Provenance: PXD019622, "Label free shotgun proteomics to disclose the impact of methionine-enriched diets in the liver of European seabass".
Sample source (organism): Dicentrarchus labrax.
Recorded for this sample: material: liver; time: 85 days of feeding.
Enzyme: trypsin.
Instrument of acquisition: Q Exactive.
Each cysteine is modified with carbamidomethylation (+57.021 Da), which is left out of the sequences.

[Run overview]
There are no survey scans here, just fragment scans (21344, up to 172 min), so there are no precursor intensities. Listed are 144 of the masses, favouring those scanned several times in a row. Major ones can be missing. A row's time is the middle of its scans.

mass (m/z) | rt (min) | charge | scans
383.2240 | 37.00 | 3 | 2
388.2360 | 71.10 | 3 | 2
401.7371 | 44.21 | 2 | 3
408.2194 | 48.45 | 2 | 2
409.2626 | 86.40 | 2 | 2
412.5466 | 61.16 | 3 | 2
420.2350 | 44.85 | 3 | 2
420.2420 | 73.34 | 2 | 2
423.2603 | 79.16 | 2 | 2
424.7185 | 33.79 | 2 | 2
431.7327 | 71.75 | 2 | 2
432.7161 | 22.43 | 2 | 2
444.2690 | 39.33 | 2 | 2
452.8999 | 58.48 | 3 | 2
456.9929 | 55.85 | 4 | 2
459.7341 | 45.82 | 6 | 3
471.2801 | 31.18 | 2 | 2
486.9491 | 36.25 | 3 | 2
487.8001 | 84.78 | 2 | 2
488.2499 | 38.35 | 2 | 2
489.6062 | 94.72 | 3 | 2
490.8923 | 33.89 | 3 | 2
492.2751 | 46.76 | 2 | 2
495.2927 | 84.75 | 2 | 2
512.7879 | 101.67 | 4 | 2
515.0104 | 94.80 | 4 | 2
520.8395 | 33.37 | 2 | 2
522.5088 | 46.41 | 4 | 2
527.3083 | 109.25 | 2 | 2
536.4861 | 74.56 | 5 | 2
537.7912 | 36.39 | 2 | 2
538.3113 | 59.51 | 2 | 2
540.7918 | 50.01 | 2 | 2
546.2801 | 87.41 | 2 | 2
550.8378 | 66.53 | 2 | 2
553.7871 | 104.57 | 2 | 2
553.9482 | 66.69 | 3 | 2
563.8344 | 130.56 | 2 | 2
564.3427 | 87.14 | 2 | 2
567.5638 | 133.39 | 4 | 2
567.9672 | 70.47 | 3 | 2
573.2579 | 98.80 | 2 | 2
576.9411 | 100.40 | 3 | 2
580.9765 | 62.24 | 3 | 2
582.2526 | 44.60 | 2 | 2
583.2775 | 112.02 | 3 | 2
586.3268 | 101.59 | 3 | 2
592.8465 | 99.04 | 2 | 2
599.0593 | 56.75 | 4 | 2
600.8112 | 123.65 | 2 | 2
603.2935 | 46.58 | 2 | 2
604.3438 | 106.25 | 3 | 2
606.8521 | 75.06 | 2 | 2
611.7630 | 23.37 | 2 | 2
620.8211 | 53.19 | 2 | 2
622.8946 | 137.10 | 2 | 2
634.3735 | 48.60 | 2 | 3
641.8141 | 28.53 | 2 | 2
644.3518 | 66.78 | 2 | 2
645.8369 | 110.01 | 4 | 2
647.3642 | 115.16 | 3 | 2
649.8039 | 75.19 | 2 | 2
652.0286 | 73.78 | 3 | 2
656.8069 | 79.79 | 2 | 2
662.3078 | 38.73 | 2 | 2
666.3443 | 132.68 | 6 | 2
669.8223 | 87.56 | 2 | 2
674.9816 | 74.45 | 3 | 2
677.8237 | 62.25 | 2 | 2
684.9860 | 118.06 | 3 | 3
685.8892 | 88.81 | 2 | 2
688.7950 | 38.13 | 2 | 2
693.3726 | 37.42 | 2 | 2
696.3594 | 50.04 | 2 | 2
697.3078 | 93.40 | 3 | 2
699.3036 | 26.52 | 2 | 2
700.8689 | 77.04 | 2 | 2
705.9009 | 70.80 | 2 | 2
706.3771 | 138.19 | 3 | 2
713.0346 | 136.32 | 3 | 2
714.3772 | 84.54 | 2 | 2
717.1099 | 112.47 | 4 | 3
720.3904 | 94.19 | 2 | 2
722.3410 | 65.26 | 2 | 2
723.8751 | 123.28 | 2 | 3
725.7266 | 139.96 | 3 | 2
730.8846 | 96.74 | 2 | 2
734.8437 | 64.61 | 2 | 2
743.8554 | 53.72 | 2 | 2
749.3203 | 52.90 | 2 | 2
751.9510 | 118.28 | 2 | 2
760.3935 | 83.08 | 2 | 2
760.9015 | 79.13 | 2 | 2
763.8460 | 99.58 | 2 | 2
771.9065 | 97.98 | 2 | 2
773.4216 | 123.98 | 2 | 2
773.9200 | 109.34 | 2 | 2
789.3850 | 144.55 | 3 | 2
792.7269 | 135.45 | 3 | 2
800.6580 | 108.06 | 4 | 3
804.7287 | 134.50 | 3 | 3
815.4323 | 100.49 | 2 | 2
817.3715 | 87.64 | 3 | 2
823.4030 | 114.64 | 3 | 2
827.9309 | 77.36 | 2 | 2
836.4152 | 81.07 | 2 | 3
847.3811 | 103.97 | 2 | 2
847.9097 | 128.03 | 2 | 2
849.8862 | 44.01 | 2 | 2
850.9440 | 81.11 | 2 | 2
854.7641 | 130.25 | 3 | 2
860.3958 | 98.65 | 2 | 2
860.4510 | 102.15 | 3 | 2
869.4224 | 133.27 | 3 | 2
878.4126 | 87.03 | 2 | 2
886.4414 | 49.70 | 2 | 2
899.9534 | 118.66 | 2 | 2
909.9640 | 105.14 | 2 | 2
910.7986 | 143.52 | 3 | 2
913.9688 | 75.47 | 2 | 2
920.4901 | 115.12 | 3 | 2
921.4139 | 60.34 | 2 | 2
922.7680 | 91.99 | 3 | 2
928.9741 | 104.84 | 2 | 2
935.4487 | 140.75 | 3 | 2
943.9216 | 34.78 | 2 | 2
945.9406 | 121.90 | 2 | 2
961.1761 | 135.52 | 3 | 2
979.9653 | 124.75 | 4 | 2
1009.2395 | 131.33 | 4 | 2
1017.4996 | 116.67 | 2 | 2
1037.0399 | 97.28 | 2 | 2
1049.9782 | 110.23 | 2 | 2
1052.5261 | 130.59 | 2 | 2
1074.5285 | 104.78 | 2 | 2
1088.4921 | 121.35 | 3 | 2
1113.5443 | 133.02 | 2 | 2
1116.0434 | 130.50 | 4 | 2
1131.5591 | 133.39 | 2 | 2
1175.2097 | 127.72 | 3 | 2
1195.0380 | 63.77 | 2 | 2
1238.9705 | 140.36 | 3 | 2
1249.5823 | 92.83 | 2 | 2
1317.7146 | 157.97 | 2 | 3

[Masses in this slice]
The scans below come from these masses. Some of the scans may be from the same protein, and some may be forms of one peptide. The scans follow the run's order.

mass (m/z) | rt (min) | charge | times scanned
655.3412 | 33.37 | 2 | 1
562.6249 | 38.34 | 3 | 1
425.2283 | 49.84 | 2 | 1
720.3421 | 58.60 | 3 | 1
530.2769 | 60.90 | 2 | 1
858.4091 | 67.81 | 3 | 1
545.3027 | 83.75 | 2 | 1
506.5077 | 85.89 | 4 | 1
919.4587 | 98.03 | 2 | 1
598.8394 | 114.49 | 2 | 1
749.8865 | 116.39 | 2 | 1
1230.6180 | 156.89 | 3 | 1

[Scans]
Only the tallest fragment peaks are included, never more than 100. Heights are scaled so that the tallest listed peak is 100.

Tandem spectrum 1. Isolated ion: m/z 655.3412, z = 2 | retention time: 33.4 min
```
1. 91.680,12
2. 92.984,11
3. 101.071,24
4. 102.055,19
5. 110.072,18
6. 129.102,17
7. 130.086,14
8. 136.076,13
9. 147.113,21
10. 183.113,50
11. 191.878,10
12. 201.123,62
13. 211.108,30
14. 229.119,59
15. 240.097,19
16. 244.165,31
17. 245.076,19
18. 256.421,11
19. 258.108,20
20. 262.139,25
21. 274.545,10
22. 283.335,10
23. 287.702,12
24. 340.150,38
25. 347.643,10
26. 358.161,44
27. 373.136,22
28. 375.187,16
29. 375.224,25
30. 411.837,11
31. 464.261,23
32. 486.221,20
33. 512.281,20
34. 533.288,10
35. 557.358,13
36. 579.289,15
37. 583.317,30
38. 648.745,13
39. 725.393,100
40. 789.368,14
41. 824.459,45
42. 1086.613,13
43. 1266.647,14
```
Annotated peaks:
101.07 imm Q
102.06 imm E
110.07 imm H
129.10 y1-H2O
130.09 y1-NH3
147.11 y1
201.12 a2
211.11 b2-H2O
229.12 b2
240.10 int. EQ-H2O
245.08 int. DE
258.11 int. EQ
262.14 y2
340.15 b3-H2O
358.16 b3
373.14 int. DEQ
375.22 y3
486.22 b4
512.28 y4
583.32 y5
725.39 y7
824.46 y8
Peptide call: LDEQVAAAHLDK [high, 99%]

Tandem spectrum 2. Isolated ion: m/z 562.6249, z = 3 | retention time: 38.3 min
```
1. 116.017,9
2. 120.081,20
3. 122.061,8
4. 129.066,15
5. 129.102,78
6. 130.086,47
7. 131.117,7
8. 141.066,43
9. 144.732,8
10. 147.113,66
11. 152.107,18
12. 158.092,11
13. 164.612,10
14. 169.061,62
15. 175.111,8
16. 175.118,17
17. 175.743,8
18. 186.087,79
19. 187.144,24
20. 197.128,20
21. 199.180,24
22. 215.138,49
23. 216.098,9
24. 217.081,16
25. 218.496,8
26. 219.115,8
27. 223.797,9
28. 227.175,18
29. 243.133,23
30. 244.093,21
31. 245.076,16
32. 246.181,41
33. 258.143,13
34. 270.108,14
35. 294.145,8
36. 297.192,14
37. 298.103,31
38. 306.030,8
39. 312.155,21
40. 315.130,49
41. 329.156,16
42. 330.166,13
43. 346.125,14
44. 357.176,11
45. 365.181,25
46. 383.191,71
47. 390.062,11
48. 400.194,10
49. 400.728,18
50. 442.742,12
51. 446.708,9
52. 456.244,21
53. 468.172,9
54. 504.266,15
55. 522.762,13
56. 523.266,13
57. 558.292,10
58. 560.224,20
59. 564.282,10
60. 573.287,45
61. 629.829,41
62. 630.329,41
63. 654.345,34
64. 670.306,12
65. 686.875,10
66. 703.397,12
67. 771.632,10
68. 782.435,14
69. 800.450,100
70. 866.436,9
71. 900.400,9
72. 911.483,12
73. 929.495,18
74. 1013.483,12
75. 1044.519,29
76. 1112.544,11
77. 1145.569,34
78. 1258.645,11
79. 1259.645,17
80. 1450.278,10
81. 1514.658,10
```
Annotated peaks:
129.10 y1-H2O
130.09 y1-NH3
147.11 y1
158.09 a2
169.06 b2-NH3
186.09 b2
187.14 int. LT-CO
197.13 int. LT-H2O
199.18 int. IL-CO
215.14 int. LT
216.10 int. NE-CO
217.08 int. TD
227.18 int. IL
243.13 int. EI
244.09 int. NE
245.08 int. DE
246.18 y2
258.14 int. KE
297.19 int. PAK
298.10 b3-NH3
312.16 int. LTD-H2O
315.13 b3
330.17 int. LTD
346.13 int. TDE
357.18 int. NEI
400.73 y7(2+)
456.24 y8-H2O(2+)
504.27 y4
522.76 y9(2+)
523.27 y9(2+) isotope
564.28 y10-H2O(2+)
573.29 y10(2+)
629.83 y11(2+)
630.33 y11(2+) isotope
654.35 int. PAKEEV
703.40 y6
782.44 y7-H2O
800.45 y7
911.48 y8-H2O
929.50 y8
1044.52 y9
1145.57 y10
1258.65 y11
1259.65 y11 isotope
Peptide call: ANEILTDEPAKEEVK [high, 99%]

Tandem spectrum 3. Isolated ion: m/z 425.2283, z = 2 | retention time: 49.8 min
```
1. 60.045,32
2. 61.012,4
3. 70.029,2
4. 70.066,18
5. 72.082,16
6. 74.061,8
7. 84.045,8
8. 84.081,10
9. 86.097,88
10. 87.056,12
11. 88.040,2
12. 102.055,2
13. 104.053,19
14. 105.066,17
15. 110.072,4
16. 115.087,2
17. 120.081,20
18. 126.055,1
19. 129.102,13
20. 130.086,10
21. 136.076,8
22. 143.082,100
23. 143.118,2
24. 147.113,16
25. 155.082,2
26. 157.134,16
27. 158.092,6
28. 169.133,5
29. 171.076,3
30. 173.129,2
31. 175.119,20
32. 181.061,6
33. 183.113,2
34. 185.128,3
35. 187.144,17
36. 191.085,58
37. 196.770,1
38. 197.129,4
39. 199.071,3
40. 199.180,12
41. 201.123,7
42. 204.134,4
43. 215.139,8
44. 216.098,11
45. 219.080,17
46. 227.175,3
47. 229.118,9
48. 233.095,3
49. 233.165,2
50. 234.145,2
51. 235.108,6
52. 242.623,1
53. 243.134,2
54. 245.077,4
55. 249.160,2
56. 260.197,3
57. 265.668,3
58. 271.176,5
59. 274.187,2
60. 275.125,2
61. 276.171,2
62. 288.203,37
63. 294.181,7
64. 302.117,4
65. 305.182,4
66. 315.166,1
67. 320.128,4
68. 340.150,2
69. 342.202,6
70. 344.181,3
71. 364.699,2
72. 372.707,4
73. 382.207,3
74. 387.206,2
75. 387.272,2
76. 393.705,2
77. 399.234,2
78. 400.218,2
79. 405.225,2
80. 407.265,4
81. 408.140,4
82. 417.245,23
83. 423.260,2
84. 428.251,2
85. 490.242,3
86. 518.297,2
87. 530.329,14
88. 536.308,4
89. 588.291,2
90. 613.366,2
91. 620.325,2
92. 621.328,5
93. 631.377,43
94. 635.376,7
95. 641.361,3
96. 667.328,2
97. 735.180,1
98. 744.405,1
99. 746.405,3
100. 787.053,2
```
Annotated peaks:
60.05 a1
74.06 imm T
84.05 imm E-H2O
86.10 imm L/I
102.06 imm E
104.05 imm M
158.09 y1-NH3
175.12 y1
187.14 int. TI-CO
191.09 a2
197.13 int. TI-H2O
215.14 int. TI
219.08 b2
233.10 int. MT
243.13 int. IE
265.67 y4(2+)
271.18 y2-NH3
288.20 y2
302.12 b3-H2O
320.13 b3
344.18 int. TIE
372.71 y6-H2O(2+)
399.23 y3-H2O
400.22 y3-NH3
417.25 y3
530.33 y4
613.37 y5-H2O
631.38 y5
744.41 y6-H2O
Peptide call: SMTIEIR [high, 99%]

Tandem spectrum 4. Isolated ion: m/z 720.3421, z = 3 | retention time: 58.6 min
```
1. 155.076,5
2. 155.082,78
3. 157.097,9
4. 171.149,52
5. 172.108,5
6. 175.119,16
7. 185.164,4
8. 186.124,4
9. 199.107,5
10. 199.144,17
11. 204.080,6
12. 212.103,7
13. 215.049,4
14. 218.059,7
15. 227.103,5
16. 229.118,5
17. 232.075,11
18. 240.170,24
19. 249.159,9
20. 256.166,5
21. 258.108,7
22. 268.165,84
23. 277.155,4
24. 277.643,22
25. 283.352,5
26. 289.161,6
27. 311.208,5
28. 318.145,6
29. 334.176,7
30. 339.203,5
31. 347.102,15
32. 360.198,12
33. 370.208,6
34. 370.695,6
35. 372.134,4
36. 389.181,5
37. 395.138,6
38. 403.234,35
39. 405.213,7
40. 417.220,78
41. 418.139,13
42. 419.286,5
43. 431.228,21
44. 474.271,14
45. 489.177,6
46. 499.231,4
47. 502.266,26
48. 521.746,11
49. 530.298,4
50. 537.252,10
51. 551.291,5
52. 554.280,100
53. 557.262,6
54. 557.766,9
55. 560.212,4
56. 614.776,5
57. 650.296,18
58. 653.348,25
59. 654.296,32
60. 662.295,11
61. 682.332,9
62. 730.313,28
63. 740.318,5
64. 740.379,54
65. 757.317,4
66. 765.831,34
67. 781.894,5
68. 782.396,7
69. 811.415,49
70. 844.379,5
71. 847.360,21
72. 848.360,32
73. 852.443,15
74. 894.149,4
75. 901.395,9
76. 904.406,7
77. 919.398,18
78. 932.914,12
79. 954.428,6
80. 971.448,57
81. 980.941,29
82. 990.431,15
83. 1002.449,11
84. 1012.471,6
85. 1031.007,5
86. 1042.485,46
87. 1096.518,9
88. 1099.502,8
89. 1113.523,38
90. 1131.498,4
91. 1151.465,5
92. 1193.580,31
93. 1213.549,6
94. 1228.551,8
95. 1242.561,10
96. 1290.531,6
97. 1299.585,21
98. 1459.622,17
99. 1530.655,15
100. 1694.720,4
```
Annotated peaks:
155.08 int. PG
171.15 a2
175.12 y1
199.14 b2
204.08 int. AC-CO
218.06 int. CG
232.08 int. AC
249.16 int. LY-CO
258.11 int. GEA
268.17 int. PGL
277.16 int. LY
277.64 y5(2+)
289.16 y2
334.18 int. GLY
347.10 int. CGE
360.20 y3
370.70 y7(2+)
395.14 int. YAC
405.21 int. GLYA
417.22 y4
418.14 int. ACGE
431.23 int. PGLY
502.27 int. PGLYA
521.75 y10(2+)
537.25 y5-NH3
554.28 y5
557.26 y11(2+)
650.30 y13(2+)
653.35 y6
654.30 y19(3+)
662.30 int. PGLYAC
730.31 y14(2+)
740.38 y7
757.32 y15-NH3(2+)
765.83 y15(2+)
811.42 y8
847.36 y16(2+)
954.43 y9-NH3
971.45 y9
980.94 y19(2+)
1042.49 y10
1113.52 y11
1242.56 y12
1299.59 y13
1459.62 y14
1530.66 y15
Peptide call: VVPGLYACGEAACASVHGANR [high, 99%]
Likely also present: VNPETGYIDYDR, charge 2, m/z 721.33; its peaks: y6 844.38, y8 1002.45, y9 1131.50, y10 1228.55

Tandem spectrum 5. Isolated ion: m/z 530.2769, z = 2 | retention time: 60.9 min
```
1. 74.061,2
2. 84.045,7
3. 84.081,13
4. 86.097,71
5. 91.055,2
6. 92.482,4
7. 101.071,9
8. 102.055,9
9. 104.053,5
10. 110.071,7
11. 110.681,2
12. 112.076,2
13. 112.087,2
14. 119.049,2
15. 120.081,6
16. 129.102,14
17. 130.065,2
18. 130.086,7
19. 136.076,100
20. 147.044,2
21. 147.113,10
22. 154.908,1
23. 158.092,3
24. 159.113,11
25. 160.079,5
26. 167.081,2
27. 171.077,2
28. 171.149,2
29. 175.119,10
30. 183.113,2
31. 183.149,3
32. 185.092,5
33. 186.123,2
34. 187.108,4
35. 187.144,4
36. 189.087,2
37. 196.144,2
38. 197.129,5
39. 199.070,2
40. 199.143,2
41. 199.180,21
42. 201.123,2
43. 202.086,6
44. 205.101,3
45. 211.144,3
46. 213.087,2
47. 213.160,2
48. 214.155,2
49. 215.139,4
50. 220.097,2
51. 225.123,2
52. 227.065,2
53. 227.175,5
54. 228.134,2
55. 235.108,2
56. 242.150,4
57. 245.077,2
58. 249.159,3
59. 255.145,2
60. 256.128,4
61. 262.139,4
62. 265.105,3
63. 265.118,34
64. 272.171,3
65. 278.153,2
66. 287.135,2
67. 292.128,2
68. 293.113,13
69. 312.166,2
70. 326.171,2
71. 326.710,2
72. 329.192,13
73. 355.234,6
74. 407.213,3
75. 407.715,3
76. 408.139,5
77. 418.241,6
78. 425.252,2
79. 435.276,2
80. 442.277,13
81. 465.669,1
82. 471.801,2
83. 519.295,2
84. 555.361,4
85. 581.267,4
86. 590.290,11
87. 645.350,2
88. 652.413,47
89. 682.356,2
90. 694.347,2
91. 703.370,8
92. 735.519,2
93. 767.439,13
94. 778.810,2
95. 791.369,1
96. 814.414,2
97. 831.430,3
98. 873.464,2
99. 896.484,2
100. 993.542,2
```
Annotated peaks:
84.05 imm E-H2O
86.10 imm L/I
102.06 imm E
112.09 imm R-NH3
136.08 imm Y
158.09 y1-NH3
175.12 y1
183.15 int. PI-CO
185.09 int. DP-CO
211.14 int. PI
213.09 int. DP
227.07 int. ED-H2O
245.08 int. ED
255.15 y2-NH3
265.12 a2
272.17 y2
293.11 b2
312.17 y3-NH3
326.17 int. DPI
326.71 y6(2+)
329.19 y3
408.14 b3
425.25 y4-NH3
442.28 y4
555.36 y5
652.41 y6
767.44 y7
896.48 y8
Peptide call: YEDPILGPR [high, 99%]
Likely also present: IIQLGDVSGR, charge 2, m/z 529.30; its peaks: b2 227.18, b3 355.23, y4 418.24, y6 590.29, y7 703.37, y8 831.43

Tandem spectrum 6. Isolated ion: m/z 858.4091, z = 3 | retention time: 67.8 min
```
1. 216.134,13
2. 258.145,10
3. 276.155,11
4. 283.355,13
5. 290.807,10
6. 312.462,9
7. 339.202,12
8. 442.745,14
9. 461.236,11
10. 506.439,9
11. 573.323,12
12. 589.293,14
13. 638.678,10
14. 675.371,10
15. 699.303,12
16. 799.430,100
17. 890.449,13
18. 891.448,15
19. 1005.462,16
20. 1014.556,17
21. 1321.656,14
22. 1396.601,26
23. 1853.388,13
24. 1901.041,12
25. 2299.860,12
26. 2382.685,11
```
Annotated peaks:
216.13 int. SK
258.15 y2-H2O
276.16 y2
339.20 int. PLQ
461.24 y4
589.29 y5
799.43 y7
1005.46 b8
1014.56 y9
1396.60 b11
Peptide call: EDFKDRVDEFDYSKPLQGQEK [fairly high, 90%]

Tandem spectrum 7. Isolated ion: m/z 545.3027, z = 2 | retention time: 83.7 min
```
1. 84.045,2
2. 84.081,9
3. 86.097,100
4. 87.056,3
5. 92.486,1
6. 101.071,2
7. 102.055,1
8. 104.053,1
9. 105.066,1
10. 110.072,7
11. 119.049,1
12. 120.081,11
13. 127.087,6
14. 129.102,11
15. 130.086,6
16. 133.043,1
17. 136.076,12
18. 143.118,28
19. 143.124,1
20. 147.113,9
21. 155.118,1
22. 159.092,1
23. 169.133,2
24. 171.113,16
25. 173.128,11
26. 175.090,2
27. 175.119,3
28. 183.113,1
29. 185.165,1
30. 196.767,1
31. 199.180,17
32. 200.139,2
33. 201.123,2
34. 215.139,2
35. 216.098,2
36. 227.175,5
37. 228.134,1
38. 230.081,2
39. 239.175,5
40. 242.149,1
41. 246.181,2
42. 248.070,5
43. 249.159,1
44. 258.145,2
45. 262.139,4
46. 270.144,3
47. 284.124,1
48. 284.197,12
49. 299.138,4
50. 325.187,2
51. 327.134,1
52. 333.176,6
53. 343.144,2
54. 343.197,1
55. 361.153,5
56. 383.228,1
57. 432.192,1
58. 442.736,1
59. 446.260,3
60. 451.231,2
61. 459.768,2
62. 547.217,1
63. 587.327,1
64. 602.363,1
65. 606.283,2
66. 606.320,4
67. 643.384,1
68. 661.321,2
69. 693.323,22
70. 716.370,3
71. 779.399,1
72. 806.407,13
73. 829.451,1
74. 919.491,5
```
Annotated peaks:
84.08 imm K-NH3
86.10 imm L/I
129.10 y1-H2O
130.09 y1-NH3
133.04 imm C(cam)
143.12 a2
147.11 y1
171.11 b2
173.13 int. LS-CO
183.11 int. LS-H2O
199.18 int. LL-CO
201.12 int. LS
227.18 int. LL
248.07 int. SC
262.14 y2
284.20 b3
333.18 y3
343.14 int. LSC-H2O
361.15 int. LSC
432.19 int. SCIA
446.26 y4
693.32 y6
806.41 y7
919.49 y8
Peptide call: GLLLSCIADK [high, 99%]

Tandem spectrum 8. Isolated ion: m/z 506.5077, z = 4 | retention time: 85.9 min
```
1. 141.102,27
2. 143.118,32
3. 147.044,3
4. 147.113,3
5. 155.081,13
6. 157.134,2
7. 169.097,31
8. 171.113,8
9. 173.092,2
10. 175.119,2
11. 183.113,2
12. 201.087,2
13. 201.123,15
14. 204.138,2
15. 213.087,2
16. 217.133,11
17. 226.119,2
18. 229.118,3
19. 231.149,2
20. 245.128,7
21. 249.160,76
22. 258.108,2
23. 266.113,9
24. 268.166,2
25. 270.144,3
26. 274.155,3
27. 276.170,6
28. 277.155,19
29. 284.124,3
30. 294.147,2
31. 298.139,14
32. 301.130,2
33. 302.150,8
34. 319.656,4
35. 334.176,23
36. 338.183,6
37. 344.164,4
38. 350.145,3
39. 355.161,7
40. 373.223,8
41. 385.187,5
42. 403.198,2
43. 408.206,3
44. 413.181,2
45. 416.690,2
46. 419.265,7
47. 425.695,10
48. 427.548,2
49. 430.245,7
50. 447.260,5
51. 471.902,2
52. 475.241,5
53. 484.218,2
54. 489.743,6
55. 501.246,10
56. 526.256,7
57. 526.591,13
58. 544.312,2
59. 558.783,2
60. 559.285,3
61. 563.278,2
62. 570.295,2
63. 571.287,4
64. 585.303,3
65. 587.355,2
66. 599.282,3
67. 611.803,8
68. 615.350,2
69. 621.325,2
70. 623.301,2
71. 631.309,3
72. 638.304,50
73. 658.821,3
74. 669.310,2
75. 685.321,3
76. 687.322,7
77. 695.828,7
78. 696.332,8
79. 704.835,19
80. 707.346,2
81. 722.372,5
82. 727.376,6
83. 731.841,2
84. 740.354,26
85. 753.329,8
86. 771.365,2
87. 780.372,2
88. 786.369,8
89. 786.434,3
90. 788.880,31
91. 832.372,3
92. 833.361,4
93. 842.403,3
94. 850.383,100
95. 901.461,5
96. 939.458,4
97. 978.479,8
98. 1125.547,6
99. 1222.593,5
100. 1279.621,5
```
Annotated peaks:
141.10 int. PA-CO
143.12 int. LG-CO
155.08 int. GP
169.10 int. PA
171.11 int. LG
173.09 int. AE-CO
201.09 int. AE
213.09 int. PD
217.13 int. PF-CO
245.13 int. PF
249.16 a2
258.11 int. AEG
266.11 int. EGP-H2O
268.17 int. GLP
276.17 int. FK
277.16 b2
284.12 int. EGP
298.14 int. PAE
301.13 int. HY
302.15 int. GPF
319.66 y4(2+)
334.18 b3
338.18 y2
350.15 int. PDH
355.16 int. PAEG
373.22 int. PFK
408.21 y9(3+)
416.69 y6-H2O(2+)
419.27 a4
425.70 y6(2+)
430.25 int. GPFK
447.26 b4
484.22 y3-NH3
489.74 y7(2+)
501.25 y3
526.26 y13(3+)
526.59 y13(3+) isotope
544.31 b5
563.28 y8(2+)
585.30 int. PFKPD
587.36 a6
599.28 int. PAEGPF
611.80 y9(2+)
615.35 b6
631.31 y10-H2O(2+)
638.30 y4
669.31 int. PDHYR
695.83 y11-H2O(2+)
696.33 y11-H2O(2+) isotope
704.84 y11(2+)
731.84 y12-NH3(2+)
740.35 y12(2+)
753.33 y5
780.37 y13-NH3(2+)
788.88 y13(2+)
832.37 y6-H2O
833.36 y6-NH3
850.38 y6
978.48 y7
1125.55 y8
1222.59 y9
1279.62 y10
Peptide call: YLGLPAEGPFKPDHYRY [high, 99%]

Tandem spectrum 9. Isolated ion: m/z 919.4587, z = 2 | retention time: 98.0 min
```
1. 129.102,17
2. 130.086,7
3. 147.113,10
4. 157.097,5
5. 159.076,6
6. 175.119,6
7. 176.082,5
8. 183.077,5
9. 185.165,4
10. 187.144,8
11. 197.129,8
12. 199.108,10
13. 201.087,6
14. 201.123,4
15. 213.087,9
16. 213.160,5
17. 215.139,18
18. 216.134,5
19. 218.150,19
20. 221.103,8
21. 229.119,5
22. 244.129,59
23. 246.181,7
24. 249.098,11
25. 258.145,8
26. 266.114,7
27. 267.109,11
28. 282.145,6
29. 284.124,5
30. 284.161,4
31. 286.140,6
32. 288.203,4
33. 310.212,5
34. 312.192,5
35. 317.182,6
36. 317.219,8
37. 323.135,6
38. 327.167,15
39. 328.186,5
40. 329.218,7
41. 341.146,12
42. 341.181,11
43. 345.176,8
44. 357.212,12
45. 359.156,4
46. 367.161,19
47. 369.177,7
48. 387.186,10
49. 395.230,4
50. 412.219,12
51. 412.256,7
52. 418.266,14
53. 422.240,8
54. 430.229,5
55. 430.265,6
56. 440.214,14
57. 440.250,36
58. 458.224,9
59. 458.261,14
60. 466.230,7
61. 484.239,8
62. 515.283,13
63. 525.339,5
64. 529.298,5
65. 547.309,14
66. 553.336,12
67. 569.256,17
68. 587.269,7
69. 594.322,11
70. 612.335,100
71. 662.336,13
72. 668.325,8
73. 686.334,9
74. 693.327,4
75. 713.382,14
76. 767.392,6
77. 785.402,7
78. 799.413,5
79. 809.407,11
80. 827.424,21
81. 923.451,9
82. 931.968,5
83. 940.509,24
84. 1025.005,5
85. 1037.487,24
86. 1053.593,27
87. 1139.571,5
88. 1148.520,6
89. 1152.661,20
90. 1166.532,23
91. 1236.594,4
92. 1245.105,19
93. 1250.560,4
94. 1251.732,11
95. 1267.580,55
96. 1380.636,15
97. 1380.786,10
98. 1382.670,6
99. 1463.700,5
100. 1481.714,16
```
Annotated peaks:
129.10 y1-H2O
130.09 y1-NH3
147.11 y1
201.12 y2-NH3
216.13 a3
218.15 y2
244.13 b3
317.22 y3
329.22 a4
357.21 b4
418.27 y4
430.27 a5
440.25 b5-H2O
458.26 b5
529.30 y5-H2O
547.31 y5
553.34 b6-H2O
662.34 y6
809.41 y7
923.45 y8
1037.49 y9
1148.52 y10-H2O
1166.53 y10
1250.56 y11-NH3
1267.58 y11
1463.70 y13-H2O
1481.71 y13
Peptide call: SGVLTLTENNFDETVAK [high, 99%]
Likely also present: EATGVEVVLINTPPGDVK, charge 2, m/z 919.50; its peaks: b2 201.09, y2 246.18, b4 359.16, b5 458.22, y5 515.28, b6 587.27, y6 612.34, b7 686.33, y7 713.38, b8 785.40, y8 827.42, y9 940.51, y10 1053.59, y11 1152.66, y12 1251.73

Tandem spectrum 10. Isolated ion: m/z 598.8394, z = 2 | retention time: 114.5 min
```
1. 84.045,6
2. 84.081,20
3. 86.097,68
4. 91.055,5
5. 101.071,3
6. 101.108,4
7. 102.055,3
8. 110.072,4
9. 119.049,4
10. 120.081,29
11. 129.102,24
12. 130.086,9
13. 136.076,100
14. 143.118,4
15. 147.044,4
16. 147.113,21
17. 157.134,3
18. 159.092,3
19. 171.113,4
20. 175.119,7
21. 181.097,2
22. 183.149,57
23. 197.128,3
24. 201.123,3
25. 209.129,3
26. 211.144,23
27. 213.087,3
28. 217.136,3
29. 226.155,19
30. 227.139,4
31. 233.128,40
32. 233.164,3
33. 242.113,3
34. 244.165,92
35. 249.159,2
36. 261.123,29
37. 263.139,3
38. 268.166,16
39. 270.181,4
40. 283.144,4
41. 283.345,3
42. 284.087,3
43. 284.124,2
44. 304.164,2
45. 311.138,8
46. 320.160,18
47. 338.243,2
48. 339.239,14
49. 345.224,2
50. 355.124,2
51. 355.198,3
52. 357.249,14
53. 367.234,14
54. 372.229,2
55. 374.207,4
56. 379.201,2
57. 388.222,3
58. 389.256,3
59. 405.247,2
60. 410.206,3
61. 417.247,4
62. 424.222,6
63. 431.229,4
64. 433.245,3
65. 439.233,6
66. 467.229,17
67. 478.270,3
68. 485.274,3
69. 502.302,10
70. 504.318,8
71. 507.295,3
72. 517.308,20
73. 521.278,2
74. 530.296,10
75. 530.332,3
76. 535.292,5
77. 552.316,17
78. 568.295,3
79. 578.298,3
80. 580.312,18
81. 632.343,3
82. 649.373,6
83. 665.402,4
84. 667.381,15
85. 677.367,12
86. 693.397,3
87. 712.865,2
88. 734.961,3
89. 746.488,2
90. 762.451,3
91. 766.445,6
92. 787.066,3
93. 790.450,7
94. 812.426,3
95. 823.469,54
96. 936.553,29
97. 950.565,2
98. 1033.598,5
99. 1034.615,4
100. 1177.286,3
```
Annotated peaks:
84.08 imm K-NH3
86.10 imm L/I
101.11 imm K
120.08 imm F
129.10 y1-H2O
130.09 y1-NH3
136.08 imm Y
143.12 int. LG-CO
147.11 y1
171.11 int. LG
183.15 int. PL-CO
211.14 int. PL
226.16 y2-H2O
227.14 y2-NH3
233.13 a2
244.17 y2
261.12 b2
263.14 int. VY
268.17 int. PLG
270.18 int. LGV
283.14 int. YF-CO
311.14 int. YF
320.16 int. GVY
339.24 y3-H2O
357.25 y3
367.23 int. PLGV
374.21 b3
410.21 int. VYF
424.22 int. YFL
431.23 b4
433.25 int. LGVY
467.23 int. GVYF
502.30 a5
504.32 y4
517.31 y9(2+)
521.28 int. YFLP
530.30 b5
667.38 y5
677.37 int. PLGVYF
766.45 y6
823.47 y7
936.55 y8
1033.60 y9
Peptide call: YPLGVYFLPK [high, 99%]

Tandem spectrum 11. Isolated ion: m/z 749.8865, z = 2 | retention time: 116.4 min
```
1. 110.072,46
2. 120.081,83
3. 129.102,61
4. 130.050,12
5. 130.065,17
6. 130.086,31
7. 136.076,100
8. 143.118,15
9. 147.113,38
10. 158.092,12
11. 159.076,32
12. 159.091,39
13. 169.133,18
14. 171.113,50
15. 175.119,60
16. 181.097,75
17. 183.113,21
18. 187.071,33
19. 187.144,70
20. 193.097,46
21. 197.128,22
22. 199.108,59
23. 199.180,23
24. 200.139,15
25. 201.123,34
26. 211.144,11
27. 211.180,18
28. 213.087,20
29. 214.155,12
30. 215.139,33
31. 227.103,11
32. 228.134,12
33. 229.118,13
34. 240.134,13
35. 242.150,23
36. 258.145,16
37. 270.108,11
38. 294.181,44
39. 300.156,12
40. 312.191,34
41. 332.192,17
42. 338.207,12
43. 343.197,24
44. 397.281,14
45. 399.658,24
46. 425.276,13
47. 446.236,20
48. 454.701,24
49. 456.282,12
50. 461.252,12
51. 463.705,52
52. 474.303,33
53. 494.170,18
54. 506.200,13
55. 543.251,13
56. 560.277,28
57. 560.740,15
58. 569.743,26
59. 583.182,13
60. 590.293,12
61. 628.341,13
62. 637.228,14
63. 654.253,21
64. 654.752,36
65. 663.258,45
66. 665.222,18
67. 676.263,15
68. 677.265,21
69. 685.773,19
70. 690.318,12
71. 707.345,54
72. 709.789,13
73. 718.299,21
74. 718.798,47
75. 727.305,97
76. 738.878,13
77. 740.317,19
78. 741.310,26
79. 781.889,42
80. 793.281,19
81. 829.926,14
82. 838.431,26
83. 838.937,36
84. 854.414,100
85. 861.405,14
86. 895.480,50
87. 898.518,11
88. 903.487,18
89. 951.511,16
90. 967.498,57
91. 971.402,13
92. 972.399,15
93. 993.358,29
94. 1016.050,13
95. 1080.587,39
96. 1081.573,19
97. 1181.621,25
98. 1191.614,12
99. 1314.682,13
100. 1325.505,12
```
Annotated peaks:
120.08 imm F
129.10 y1-H2O
130.09 y1-NH3
136.08 imm Y
147.11 y1
193.10 a2
258.15 y2-NH3
294.18 int. PTL-H2O
312.19 int. PTL
332.19 y3
425.28 int. PTLL
446.24 y4
543.25 y5-NH3
560.28 y5
690.32 y6-NH3
707.35 y6
854.41 y7
967.50 y8
1080.59 y9
1181.62 y10
Peptide call: GYPTLLFFNNGQK [high, 99%]

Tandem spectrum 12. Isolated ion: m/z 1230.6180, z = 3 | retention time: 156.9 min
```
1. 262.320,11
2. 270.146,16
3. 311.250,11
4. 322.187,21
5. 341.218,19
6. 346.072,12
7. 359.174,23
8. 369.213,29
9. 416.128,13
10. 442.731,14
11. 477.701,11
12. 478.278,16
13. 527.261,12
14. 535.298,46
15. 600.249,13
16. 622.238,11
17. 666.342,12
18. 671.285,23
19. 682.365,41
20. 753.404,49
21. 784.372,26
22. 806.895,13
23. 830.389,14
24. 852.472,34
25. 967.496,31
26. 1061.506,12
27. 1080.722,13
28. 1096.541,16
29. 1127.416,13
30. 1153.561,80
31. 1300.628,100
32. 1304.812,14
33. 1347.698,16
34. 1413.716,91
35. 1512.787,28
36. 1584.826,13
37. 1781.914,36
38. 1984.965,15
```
Annotated peaks:
270.15 int. PTA
322.19 y2
359.17 b3
369.21 int. PTAV
478.28 y4
535.30 y5
682.37 y6
753.40 y7
852.47 y8
967.50 y9
1061.51 b10-H2O
1096.54 y10
1153.56 y11
1300.63 y12
1413.72 y13
1512.79 y14
1781.91 y17
Peptide call: MNLFQSVTSALDNTLASDPTAVIFGEDVAFGGVFR [fairly high, 90%]

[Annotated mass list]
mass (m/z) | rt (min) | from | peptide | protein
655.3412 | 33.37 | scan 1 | LDEQVAAAHLDK | ahcy
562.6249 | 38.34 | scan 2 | ANEILTDEPAKEEVK | txndc5
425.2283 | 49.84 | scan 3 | SMTIEIR | Succinate dehydrogenase [ubiquinone] flavoprotein subunit, mitochondrial (A0A8C4GFF4)
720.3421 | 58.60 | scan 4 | VVPGLYACGEAACASVHGANR | Succinate dehydrogenase [ubiquinone] flavoprotein subunit, mitochondrial (A0A8C4GFF4)
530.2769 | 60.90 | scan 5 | YEDPILGPR | Leucine--tRNA ligase, cytoplasmic (A0A8C4GK88)
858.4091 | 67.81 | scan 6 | EDFKDRVDEFDYSKPLQGQEK | Succinate dehydrogenase [ubiquinone] flavoprotein subunit, mitochondrial (A0A8C4GFF4)
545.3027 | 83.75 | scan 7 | GLLLSCIADK | bckdhb
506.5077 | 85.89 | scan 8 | YLGLPAEGPFKPDHYRY | ahcy
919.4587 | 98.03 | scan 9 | SGVLTLTENNFDETVAK | txndc5
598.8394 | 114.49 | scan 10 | YPLGVYFLPK | ahcy
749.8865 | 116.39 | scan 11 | GYPTLLFFNNGQK | txndc5
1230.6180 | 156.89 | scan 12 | MNLFQSVTSALDNTLASDPTAVIFGEDVAFGGVFR | bckdhb

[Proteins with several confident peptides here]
- Scans 1, 8 and 10: 3 peptides of adenosylhomocysteinase (ahcy, A0A8C4GPH7). These scans cover residues 380-389, 391-402 and 417-433 of its 433 residues.
- Scans 2, 9 and 11: 3 peptides of protein disulfide-isomerase (txndc5, A0A8C4GKD9). These scans cover residues 269-281 and 320-351 of its 445 residues.
- Scans 3, 4 and 6: 3 peptides of Succinate dehydrogenase [ubiquinone] flavoprotein subunit, mitochondrial (A0A8C4GFF4). These scans cover residues 419-425, 504-524 and 668-688 of its 737 residues.
- Scans 7 and 12: 2 peptides of 2-oxoisovalerate dehydrogenase subunit beta, mitochondrial (bckdhb, A0A8C4E114). These scans cover residues 71-105 and 223-232 of its 392 residues.